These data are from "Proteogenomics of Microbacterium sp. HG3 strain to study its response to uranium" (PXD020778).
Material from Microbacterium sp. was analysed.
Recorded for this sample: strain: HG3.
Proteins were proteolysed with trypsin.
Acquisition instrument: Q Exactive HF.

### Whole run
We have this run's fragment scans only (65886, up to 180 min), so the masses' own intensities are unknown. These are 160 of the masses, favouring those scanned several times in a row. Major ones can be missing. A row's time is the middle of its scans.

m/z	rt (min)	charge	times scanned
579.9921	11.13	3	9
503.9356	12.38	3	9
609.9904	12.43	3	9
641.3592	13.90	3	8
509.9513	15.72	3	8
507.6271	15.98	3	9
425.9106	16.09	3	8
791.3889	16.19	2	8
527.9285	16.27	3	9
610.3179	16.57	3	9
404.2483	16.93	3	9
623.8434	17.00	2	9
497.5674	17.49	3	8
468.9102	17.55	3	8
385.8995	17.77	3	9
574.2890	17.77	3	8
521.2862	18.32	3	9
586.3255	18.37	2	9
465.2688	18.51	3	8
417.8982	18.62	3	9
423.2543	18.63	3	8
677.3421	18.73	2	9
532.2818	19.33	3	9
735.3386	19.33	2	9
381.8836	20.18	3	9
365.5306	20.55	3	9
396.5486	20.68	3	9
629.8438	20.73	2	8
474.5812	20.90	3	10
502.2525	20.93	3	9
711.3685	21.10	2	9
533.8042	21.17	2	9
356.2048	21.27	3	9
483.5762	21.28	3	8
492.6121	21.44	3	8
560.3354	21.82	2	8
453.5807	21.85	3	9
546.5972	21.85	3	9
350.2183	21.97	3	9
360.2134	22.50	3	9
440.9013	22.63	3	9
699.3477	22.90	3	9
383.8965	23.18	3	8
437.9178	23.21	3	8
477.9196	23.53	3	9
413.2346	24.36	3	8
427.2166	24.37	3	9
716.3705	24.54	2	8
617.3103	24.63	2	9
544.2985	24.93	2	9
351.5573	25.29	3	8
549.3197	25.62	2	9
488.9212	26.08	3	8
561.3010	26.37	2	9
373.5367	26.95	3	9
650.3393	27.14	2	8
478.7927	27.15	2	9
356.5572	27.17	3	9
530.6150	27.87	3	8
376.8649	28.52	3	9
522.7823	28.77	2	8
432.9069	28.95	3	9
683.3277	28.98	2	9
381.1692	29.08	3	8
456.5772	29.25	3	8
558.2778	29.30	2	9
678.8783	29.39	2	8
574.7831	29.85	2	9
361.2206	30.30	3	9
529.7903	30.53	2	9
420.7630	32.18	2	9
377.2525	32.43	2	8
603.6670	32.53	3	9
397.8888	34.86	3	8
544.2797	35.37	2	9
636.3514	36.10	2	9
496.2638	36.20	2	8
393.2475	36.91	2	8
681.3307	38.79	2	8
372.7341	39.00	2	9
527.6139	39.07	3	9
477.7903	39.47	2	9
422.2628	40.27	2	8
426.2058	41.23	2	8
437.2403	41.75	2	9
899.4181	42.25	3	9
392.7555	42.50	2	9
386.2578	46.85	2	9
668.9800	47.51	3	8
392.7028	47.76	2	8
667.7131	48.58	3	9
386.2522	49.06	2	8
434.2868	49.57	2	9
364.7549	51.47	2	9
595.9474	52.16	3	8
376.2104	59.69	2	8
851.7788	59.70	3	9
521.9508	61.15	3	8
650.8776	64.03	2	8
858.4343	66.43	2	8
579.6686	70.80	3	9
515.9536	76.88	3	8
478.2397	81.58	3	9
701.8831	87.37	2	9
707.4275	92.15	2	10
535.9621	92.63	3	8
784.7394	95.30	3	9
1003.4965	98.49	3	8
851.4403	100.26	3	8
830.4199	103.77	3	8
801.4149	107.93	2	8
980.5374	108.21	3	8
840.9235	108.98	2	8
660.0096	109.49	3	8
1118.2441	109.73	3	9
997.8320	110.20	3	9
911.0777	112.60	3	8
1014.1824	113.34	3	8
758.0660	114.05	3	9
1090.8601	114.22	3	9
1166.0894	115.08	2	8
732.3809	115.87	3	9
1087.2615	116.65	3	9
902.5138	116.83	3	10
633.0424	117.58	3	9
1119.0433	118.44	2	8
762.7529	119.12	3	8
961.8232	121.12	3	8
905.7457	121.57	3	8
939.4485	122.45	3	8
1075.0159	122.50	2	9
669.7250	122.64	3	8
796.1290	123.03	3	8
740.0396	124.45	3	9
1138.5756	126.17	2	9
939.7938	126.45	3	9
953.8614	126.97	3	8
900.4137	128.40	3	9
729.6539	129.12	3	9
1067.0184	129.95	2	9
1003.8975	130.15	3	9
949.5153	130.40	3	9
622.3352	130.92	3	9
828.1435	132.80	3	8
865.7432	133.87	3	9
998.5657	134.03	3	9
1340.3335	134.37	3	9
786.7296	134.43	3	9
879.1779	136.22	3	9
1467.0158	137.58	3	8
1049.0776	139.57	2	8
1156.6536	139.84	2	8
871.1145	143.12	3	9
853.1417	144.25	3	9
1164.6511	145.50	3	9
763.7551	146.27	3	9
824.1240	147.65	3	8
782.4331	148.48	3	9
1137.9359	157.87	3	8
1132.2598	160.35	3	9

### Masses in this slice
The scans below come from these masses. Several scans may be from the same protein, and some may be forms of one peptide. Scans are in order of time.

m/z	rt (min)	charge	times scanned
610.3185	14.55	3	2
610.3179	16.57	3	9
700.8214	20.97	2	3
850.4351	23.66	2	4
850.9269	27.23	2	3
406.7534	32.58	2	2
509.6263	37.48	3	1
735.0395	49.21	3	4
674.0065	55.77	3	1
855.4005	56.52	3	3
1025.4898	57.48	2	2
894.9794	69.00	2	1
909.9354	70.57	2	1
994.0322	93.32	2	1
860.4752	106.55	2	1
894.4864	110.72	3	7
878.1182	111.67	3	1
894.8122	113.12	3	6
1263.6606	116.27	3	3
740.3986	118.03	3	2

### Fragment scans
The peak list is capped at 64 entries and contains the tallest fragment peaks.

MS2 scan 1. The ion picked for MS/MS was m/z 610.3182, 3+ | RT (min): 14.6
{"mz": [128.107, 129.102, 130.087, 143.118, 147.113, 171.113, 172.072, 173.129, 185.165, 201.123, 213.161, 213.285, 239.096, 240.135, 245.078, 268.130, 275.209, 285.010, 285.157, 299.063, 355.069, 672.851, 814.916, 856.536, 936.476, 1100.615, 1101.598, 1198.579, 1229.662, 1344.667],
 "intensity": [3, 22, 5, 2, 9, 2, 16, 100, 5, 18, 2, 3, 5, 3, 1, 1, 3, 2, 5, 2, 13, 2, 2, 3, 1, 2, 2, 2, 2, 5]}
Peak identities:
  147.11 y1
  275.21 y2
  856.54 y7
  1100.62 y9
  1229.66 y10
  1344.67 y11
  672.85 y11²⁺
  814.92 y14²⁺
  201.12 b2
  129.10 y1-H2O
  130.09 y1-NH3
  173.13 a2
  143.12 int GI-CO
  171.11 int GI
  172.07 int NG
  245.08 int DE
  285.16 int LNG
Matches:
* SLNGIDEEN(deam)NRPTLKK, 80%
* SLNGIDEENN(deam)RPTLKK, 5%
* anything else, 15%
These differ only in where the modification sits.

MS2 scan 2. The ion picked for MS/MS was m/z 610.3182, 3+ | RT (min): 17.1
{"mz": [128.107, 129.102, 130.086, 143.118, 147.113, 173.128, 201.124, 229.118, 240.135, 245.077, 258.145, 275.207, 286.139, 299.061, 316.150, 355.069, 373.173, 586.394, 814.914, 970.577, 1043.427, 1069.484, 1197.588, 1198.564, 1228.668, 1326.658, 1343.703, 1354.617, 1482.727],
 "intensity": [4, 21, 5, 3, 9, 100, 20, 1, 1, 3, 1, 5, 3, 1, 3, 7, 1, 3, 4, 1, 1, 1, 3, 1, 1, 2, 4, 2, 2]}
Peak identities:
  147.11 y1
  275.21 y2
  586.39 y5
  970.58 y8
  1228.67 y10
  1343.70 y11
  814.91 y14²⁺
  201.12 b2
  316.15 b3
  373.17 b4
  129.10 y1-H2O
  130.09 y1-NH3
  1326.66 y11-NH3
  173.13 a2
  229.12 int LN(deam)
  245.08 int DE
  286.14 int LN(deam)G
Matches:
* SLN(deam)GIDEENNRPTLKK, 99%

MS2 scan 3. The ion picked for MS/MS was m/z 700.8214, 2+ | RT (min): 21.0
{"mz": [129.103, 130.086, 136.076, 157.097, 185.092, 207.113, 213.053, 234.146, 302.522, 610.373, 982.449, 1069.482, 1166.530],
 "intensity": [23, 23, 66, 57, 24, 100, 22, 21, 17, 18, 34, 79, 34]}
Peak identities:
  234.15 y2
  982.45 y10
  1069.48 y11
  1166.53 y12
  129.10 y1-H2O
  130.09 y1-NH3
  207.11 a2
  157.10 int PS-CO
  185.09 int PS
  136.08 imm. Y
Matches:
* AYPSGGGDYEVASK, 90%

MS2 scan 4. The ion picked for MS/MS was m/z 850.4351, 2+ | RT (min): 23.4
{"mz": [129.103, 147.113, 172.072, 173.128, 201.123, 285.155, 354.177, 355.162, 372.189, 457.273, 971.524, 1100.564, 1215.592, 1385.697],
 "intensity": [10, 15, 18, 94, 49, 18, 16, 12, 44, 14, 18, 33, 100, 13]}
Peak identities:
  147.11 y1
  971.52 y8
  1100.56 y9
  1215.59 y10
  1385.70 y12
  201.12 b2
  372.19 b4
  129.10 y1-H2O
  354.18 b4-H2O
  355.16 b4-NH3
  173.13 a2
  172.07 int NG
  285.16 int LNG
Matches:
* SLNGIDEENNRPTLK, 99%

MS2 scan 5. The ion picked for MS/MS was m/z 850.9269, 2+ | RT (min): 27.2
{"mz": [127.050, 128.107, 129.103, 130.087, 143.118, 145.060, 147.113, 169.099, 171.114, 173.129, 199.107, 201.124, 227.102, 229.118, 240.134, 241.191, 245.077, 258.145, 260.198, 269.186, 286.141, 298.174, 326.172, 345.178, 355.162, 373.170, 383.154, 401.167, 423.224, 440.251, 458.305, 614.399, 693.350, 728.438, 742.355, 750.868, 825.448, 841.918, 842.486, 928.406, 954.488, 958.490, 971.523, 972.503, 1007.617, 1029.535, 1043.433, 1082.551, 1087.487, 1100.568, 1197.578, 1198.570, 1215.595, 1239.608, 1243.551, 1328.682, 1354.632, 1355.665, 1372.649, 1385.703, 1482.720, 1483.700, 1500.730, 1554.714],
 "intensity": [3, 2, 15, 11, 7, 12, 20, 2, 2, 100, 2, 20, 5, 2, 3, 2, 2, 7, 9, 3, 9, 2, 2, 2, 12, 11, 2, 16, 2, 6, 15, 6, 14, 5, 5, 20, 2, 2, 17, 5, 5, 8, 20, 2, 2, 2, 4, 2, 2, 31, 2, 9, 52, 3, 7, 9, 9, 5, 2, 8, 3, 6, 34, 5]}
Compared with scan 4, the neutral mass is about 0.98 Da heavier. The peaks in common include scan 4's b2, y1, y8, y9, y10 and y12. Moved by the same mass: that scan's b4 to 373.17.
Peak identities:
  147.11 y1
  260.20 y2
  614.40 y5
  728.44 y6
  842.49 y7
  971.52 y8
  1100.57 y9
  1215.60 y10
  1328.68 y11
  1385.70 y12
  693.35 y12²⁺
  1500.73 y13
  750.87 y13²⁺
  201.12 b2
  373.17 b4
  1243.55 b11
  129.10 y1-H2O
  130.09 y1-NH3
  825.45 y7-NH3
  954.49 y8-NH3
  1082.55 y9-H2O
  1197.58 y10-H2O
  1198.57 y10-NH3
  1482.72 y13-H2O
  1483.70 y13-NH3
  742.36 y13-NH3²⁺
  355.16 b4-H2O
  173.13 a2
  345.18 a4
  841.92 prec-H2O²⁺
  143.12 int GI-CO
  171.11 int GI
  199.11 int PT
  229.12 int LN(deam)
  245.08 int DE
  286.14 int LN(deam)G
  401.17 int N(deam)GID
Matches:
* SLN(deam)GIDEENNRPTLK, 99%

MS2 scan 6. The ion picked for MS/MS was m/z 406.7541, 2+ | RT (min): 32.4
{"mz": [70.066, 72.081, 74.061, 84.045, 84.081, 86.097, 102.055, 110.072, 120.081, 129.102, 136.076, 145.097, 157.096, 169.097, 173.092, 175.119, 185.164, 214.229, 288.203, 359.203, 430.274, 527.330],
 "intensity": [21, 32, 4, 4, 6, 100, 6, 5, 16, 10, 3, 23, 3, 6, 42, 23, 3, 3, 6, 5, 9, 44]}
Peak identities:
  175.12 y1
  430.27 y4
  527.33 y5
  173.09 b2
  74.06 a1
  145.10 a2
  169.10 int PA
  70.07 imm. P
  86.10 imm. L/I
Matches:
* TALPALAR, 98%

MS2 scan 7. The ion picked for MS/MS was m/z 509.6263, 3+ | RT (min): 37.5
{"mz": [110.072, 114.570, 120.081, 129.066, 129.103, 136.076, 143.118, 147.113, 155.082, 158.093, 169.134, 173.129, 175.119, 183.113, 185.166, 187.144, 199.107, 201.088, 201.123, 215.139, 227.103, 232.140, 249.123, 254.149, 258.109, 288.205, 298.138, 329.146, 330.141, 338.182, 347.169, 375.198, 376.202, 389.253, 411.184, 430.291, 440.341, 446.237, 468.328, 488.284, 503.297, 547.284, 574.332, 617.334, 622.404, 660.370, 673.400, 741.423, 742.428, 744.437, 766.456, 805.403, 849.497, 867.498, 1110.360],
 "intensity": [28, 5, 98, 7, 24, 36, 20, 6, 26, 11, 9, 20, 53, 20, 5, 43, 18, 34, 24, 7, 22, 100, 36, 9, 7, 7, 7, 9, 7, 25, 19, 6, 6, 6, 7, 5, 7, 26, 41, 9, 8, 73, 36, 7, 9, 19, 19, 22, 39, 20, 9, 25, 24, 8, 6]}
Peak identities:
  175.12 y1
  232.14 y2
  347.17 y3
  446.24 y4
  547.28 y5
  660.37 y6
  468.33 b4
  622.40 b6
  766.46 b8
  867.50 b9
  158.09 y1-NH3
  330.14 y3-NH3
  120.08 b2-NH3²⁺
  849.50 b9-H2O
  155.08 int PG
  173.13 int TV-CO
  183.11 int TV-H2O
  187.14 int TI-CO
  201.12 int TV
  215.14 int TI
  254.15 int VPG
Matches:
* VRIVPGSGTITVN(deam)GR, 80%
* VRLVPGSGTITVN(deam)GR, 20%
These differ only by I and L, which have the same mass.

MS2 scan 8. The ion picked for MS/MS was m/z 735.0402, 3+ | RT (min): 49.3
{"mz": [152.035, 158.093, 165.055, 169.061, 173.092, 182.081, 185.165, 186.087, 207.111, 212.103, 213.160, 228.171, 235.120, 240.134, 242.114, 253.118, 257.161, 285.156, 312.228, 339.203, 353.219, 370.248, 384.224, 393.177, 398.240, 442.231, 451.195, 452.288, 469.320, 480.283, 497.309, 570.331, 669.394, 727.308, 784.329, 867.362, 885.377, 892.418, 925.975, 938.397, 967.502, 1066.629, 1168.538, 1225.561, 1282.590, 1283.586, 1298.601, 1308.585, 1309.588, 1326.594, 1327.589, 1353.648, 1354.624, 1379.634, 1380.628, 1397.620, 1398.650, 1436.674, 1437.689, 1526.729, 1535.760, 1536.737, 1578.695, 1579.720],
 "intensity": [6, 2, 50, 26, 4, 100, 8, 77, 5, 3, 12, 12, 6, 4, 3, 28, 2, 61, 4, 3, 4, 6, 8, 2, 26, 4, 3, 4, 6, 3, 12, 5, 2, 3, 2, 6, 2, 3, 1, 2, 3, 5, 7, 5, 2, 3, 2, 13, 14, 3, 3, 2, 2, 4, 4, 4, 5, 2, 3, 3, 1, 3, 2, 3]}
Peak identities:
  182.08 y1
  253.12 y2
  186.09 b2
  285.16 b3
  398.24 b4
  497.31 b5
  1066.63 b11
  393.18 y4-H2O
  169.06 b2-NH3
  480.28 b5-NH3
  353.22 b7-NH3²⁺
  158.09 a2
  257.16 a3
  370.25 a4
  173.09 int TA
  185.17 int VI-CO
  213.16 int VI
  228.17 int VK
  235.12 int PH
  242.11 int PGS
  312.23 int VIV
  442.23 int PGSVT
  451.20 int PHTD
  727.31 int PHTDFE
Matches:
* GQVIVKPGSVTPHTDFEGTAY, 90%

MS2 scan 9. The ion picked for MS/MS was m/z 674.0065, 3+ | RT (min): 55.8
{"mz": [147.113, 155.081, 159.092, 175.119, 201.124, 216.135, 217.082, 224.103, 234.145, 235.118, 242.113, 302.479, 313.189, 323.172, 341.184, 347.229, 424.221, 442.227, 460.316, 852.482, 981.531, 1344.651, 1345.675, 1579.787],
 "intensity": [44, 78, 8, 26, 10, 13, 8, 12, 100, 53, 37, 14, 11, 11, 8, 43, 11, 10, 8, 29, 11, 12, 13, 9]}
Peak identities:
  147.11 y1
  234.15 y2
  347.23 y3
  460.32 y4
  852.48 y8
  981.53 y9
  1344.65 y12
  155.08 b2
  242.11 b3
  341.18 b4
  442.23 b5
  216.14 y2-H2O
  224.10 b3-H2O
  323.17 b4-H2O
  424.22 b5-H2O
  313.19 a4
  201.12 int VT
  217.08 int TD
  235.12 int PH
Matches:
* PGSVTPHTDFEGTAYILSK, 98%

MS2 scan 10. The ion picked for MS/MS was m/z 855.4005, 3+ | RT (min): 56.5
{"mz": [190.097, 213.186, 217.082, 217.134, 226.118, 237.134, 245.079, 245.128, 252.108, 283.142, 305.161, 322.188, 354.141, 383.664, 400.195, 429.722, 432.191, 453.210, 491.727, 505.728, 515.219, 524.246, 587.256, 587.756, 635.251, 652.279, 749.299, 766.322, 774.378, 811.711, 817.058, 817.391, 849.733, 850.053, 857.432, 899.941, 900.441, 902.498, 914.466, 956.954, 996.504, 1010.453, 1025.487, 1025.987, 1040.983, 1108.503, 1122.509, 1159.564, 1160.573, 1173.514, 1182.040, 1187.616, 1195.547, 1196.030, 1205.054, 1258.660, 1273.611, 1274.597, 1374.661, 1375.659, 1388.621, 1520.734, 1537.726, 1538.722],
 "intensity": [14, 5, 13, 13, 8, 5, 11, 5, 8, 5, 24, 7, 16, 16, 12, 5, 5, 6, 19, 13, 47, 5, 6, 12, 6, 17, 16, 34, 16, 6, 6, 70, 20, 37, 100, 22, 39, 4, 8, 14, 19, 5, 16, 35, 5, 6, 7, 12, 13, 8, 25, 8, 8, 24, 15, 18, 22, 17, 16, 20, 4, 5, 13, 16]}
Peak identities:
  322.19 y2
  857.43 y6
  899.94 y13²⁺
  956.95 y14²⁺
  1025.49 y15²⁺
  1160.57 y18²⁺
  817.06 y19³⁺
  245.08 b2
  515.22 b5
  652.28 b6
  766.32 b7
  383.66 b7²⁺
  432.19 b8²⁺
  1010.45 b9
  505.73 b9²⁺
  1173.51 b10
  587.26 b10²⁺
  1388.62 b12
  1195.55 b19²⁺
  305.16 y2-NH3
  996.50 y7-NH3
  1159.56 y8-NH3
  1273.61 y9-NH3
  1374.66 y10-NH3
  1537.73 y11-NH3
  635.25 b6-NH3
  749.30 b7-NH3
  217.08 a2
  849.73 prec-NH3³⁺
  217.13 int PF-CO
  226.12 int PQ
  245.13 int PF
  252.11 int HN
  400.20 int EGGR
  900.44 y13²⁺ M+1
  1025.99 y15²⁺ M+1
  1375.66 y10-NH3 M+1
  1538.72 y11-NH3 M+1
Matches:
* DEGGRHNPFYTNYRPQFYFR, 99%

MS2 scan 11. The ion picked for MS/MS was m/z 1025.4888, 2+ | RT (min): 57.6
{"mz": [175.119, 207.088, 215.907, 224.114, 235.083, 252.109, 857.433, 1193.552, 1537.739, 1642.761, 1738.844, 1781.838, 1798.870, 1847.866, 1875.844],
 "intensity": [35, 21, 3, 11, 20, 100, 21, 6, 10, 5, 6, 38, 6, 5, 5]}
Peak identities:
  175.12 y1
  857.43 y6
  1798.87 y13
  252.11 b2
  1193.55 b9
  1875.84 b14
  1537.74 y11-NH3
  1781.84 y13-NH3
  235.08 b2-NH3
  224.11 a2
  1847.87 a14
Matches:
* HNPFYTNYRPQFYFR, 60%
* anything else, 40%

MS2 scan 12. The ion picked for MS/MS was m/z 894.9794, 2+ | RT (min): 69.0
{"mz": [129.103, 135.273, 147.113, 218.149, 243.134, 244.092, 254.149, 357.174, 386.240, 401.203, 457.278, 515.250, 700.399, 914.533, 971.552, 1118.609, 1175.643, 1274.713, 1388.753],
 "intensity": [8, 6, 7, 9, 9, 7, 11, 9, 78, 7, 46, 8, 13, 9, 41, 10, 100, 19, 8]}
Peak identities:
  147.11 y1
  218.15 y2
  386.24 y4
  457.28 y5
  700.40 y8
  914.53 y10
  971.55 y11
  1175.64 y13
  1274.71 y14
  1388.75 y15
  401.20 b4
  515.25 b5
  129.10 y1-H2O
  254.15 b3-H2O
  243.13 int IE
  244.09 int EN
  357.17 int IEN
Matches:
* ASIENVGFGTISGVAPAAK, 99%

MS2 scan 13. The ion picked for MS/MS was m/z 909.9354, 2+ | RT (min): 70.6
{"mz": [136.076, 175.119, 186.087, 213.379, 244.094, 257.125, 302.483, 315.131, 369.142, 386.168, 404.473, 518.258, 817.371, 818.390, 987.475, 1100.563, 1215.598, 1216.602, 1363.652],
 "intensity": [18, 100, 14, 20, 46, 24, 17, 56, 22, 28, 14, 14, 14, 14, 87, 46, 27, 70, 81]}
Peak identities:
  175.12 y1
  518.26 y4
  1100.56 y10
  1215.60 y11
  257.13 b3
  386.17 b4
  369.14 b4-NH3
  186.09 int AN
  244.09 int NE
  315.13 int ANE
Matches:
* AANEAFDLGLNNADIDR, 99%

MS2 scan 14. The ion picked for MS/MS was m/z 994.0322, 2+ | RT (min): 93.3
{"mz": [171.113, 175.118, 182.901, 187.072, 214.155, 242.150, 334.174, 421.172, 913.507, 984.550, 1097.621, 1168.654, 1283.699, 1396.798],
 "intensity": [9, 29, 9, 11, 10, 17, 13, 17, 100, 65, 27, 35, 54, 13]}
Peak identities:
  175.12 y1
  913.51 y9
  984.55 y10
  1097.62 y11
  1168.65 y12
  1283.70 y13
  1396.80 y14
  171.11 b2
  334.17 b3
  187.07 int DA
  214.16 int QI-CO
  242.15 int QI
  421.17 int YEQ
Matches:
* VAYEQIDALAPSIADAALR, 99%

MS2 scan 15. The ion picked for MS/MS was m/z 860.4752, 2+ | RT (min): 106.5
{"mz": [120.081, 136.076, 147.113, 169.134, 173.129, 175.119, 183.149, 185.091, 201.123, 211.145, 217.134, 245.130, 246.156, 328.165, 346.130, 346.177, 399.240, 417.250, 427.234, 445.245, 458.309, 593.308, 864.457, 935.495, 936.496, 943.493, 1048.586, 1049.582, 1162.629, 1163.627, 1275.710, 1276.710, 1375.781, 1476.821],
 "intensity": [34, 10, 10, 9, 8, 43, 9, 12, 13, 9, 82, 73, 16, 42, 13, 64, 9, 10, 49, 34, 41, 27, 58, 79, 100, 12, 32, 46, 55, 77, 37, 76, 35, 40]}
Peak identities:
  175.12 y1
  246.16 y2
  458.31 y4
  864.46 y8
  935.50 y9
  1048.59 y10
  1162.63 y11
  1275.71 y12
  245.13 b2
  346.18 b3
  445.25 b4
  328.17 b3-H2O
  427.23 b4-H2O
  217.13 a2
  417.25 a4
  173.13 int TV-CO
  201.12 int TV
  120.08 imm. F
  136.08 imm. Y
  1163.63 y11 M+1
Matches:
* PFTVLNLAGAYDVIAR, 99%

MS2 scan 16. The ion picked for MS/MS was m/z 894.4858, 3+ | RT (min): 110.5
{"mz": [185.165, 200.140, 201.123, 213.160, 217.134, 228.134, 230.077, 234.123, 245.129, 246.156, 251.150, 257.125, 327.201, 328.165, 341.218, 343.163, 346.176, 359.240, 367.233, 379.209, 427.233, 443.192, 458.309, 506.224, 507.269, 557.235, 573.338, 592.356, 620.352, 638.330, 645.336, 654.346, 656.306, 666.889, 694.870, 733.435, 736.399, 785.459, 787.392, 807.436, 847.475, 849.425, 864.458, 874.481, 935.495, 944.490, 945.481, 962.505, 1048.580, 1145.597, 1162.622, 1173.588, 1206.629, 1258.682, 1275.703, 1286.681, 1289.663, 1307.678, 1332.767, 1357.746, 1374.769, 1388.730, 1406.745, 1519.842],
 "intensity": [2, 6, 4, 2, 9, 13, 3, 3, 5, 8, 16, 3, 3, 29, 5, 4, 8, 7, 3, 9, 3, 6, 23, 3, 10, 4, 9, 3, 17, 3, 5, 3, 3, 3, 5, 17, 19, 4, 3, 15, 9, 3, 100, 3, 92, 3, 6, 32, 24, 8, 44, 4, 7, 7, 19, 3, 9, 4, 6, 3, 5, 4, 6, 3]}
Relative to scan 15, the neutral mass is about 961.50 Da heavier. Shared peaks include that scan's y2, y4, y8, y9, y10, y11 and y12. Moved by the same mass: that scan's b2 to 1206.63 (b10 here), b3 to 1307.68 (b11 here), b4 to 1406.75 (b12 here).
Peak identities:
  246.16 y2
  359.24 y3
  458.31 y4
  573.34 y5
  736.40 y6
  807.44 y7
  864.46 y8
  935.50 y9
  1048.58 y10
  1162.62 y11
  1275.70 y12
  1374.77 y13
  251.15 b2
  379.21 b3
  507.27 b4
  620.35 b5
  733.44 b6
  847.48 b7
  962.51 b8
  1206.63 b10
  1307.68 b11
  654.35 b11²⁺
  1406.75 b12
  1145.60 y11-NH3
  1258.68 y12-NH3
  1357.75 y13-NH3
  944.49 b8-H2O
  945.48 b8-NH3
  1289.66 b11-H2O
  645.34 b11-H2O²⁺
  1388.73 b12-H2O
  694.87 b12-H2O²⁺
  592.36 a5
  185.17 int VL-CO
  200.14 int IN-CO
  201.12 int TV
  213.16 int VL
  217.13 int PF-CO
  228.13 int IN
  230.08 int ND
  245.13 int PF
  257.13 int QQ
  327.20 int VLN
  328.17 int PFT-H2O
  341.22 int LIN
  343.16 int IND
  346.18 int PFT
Matches:
* LHQQLINDPFTVLNLAGAYDVIAR, 99%

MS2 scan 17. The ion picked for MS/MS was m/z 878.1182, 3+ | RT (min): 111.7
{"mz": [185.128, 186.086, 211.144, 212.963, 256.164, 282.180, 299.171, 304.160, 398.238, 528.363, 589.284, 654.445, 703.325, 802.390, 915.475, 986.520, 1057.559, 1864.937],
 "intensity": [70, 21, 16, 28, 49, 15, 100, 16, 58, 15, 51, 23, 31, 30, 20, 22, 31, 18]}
Peak identities: no ion series assigned
Matches: unidentified
A peptide near this m/z would explain some peaks: NALVVATEDGSVGNFVAAIVNPTDEK [z=3] - b2 186.09, b3 299.17, b4 398.24, y5 589.28, y6 703.33, y7 802.39, y8 915.48, y9 986.52, y10 1057.56

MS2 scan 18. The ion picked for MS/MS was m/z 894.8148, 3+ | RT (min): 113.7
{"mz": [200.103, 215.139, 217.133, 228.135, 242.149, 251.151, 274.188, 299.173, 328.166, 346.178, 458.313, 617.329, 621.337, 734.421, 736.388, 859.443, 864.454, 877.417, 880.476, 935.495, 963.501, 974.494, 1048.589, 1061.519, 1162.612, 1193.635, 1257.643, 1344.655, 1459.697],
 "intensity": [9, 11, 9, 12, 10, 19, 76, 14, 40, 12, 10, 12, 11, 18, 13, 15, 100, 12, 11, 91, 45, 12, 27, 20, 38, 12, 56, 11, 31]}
Peak identities:
  458.31 y4
  736.39 y6
  864.45 y8
  935.50 y9
  1048.59 y10
  1162.61 y11
  251.15 b2
  621.34 b5
  734.42 b6
  963.50 b8
  200.10 int AGA
  228.14 int IN
  242.15 int LAG
  299.17 int NLA
  328.17 int PFT-H2O
  346.18 int PFT
Matches:
* LHQQ(deam)LINDPFTVLNLAGAYDVIAR, 45%
* LHQ(deam)QLINDPFTVLNLAGAYDVIAR, 40%
These differ only in where the modification sits.

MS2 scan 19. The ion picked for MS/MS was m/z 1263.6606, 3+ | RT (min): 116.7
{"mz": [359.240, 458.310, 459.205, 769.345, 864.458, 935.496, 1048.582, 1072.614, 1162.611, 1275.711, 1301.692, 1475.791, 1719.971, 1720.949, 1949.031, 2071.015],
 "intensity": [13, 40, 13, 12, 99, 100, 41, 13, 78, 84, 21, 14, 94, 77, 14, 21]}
Relative to scan 16, the neutral mass is about 1107.52 Da heavier. Shared peaks include that scan's y3, y4, y8, y9, y10, y11 and y12.
Peak identities:
  359.24 y3
  458.31 y4
  864.46 y8
  935.50 y9
  1048.58 y10
  1162.61 y11
  1275.71 y12
  1719.97 y16
  1949.03 y18
  459.21 b4
  769.35 b6
Matches:
* TIEDYFPNKLHQQLINDPFTVLNLAGAYDVIAR, 90%

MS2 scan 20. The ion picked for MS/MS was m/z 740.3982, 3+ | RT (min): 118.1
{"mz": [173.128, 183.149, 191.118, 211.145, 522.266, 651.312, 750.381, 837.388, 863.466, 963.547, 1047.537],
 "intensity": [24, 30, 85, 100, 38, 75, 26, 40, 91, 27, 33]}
Peak identities:
  522.27 y4
  651.31 y5
  750.38 y6
  863.47 y7
  837.39 b7
  1047.54 b9
  183.15 int PI-CO
  211.15 int PI
Matches:
* DWADHLVPIPLVIVESPYR, 90%

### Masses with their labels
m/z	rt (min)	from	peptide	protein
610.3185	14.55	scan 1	SLNGIDEEN(deam)NRPTLKK (site uncertain)	rpsI
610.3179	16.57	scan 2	SLN(deam)GIDEENNRPTLKK	rpsI
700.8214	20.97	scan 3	AYPSGGGDYEVASK	APC family permease (A0AAJ6APM4)
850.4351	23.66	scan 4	SLNGIDEENNRPTLK	rpsI
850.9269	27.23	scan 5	SLN(deam)GIDEENNRPTLK	rpsI
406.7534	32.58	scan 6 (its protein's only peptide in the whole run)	TALPALAR	Glycosyl transferase (A0A4Y4B7L0) (rests on one peptide)
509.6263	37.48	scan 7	VRIVPGSGTITVN(deam)GR (I or L uncertain)	rpsI
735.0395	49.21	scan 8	GQVIVKPGSVTPHTDFEGTAY	tuf
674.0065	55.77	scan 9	PGSVTPHTDFEGTAYILSK	tuf
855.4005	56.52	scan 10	DEGGRHNPFYTNYRPQFYFR	tuf
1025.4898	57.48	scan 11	HNPFYTNYRPQFYFR (uncertain)	tuf, if the peptide is right
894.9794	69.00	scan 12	ASIENVGFGTISGVAPAAK	-
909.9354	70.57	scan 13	AANEAFDLGLNNADIDR	-
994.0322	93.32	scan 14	VAYEQIDALAPSIADAALR	-
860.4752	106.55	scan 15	PFTVLNLAGAYDVIAR	rpsI
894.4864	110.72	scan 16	LHQQLINDPFTVLNLAGAYDVIAR	rpsI
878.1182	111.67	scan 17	unlabelled	-
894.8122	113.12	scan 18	LHQQ(deam)LINDPFTVLNLAGAYDVIAR (site uncertain)	rpsI
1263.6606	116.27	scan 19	TIEDYFPNKLHQQLINDPFTVLNLAGAYDVIAR	rpsI
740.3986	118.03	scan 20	DWADHLVPIPLVIVESPYR	APC family permease (A0AAJ6APM4)

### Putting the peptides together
- Scans 1, 2, 4, 5, 7, 15, 16, 18 and 19: 6 peptides of 30S ribosomal protein S9 (rpsI, A0ACD4B938, Microbacterium maritypicum). These scans cover residues 49-96 and 116-131 of its 161 residues.
- Scans 3 and 20: 2 peptides of APC family permease (PWF71_01970, A0AAJ6APM4, Microbacterium maritypicum). These scans cover residues 107-120 and 577-595 of its 706 residues.
- Scans 8, 9 and 10: 3 peptides of Elongation factor Tu (tuf, A0ACD4B3X4, Microbacterium maritypicum). These scans cover residues 292-336 of its 396 residues. Scan 11 may belong here too.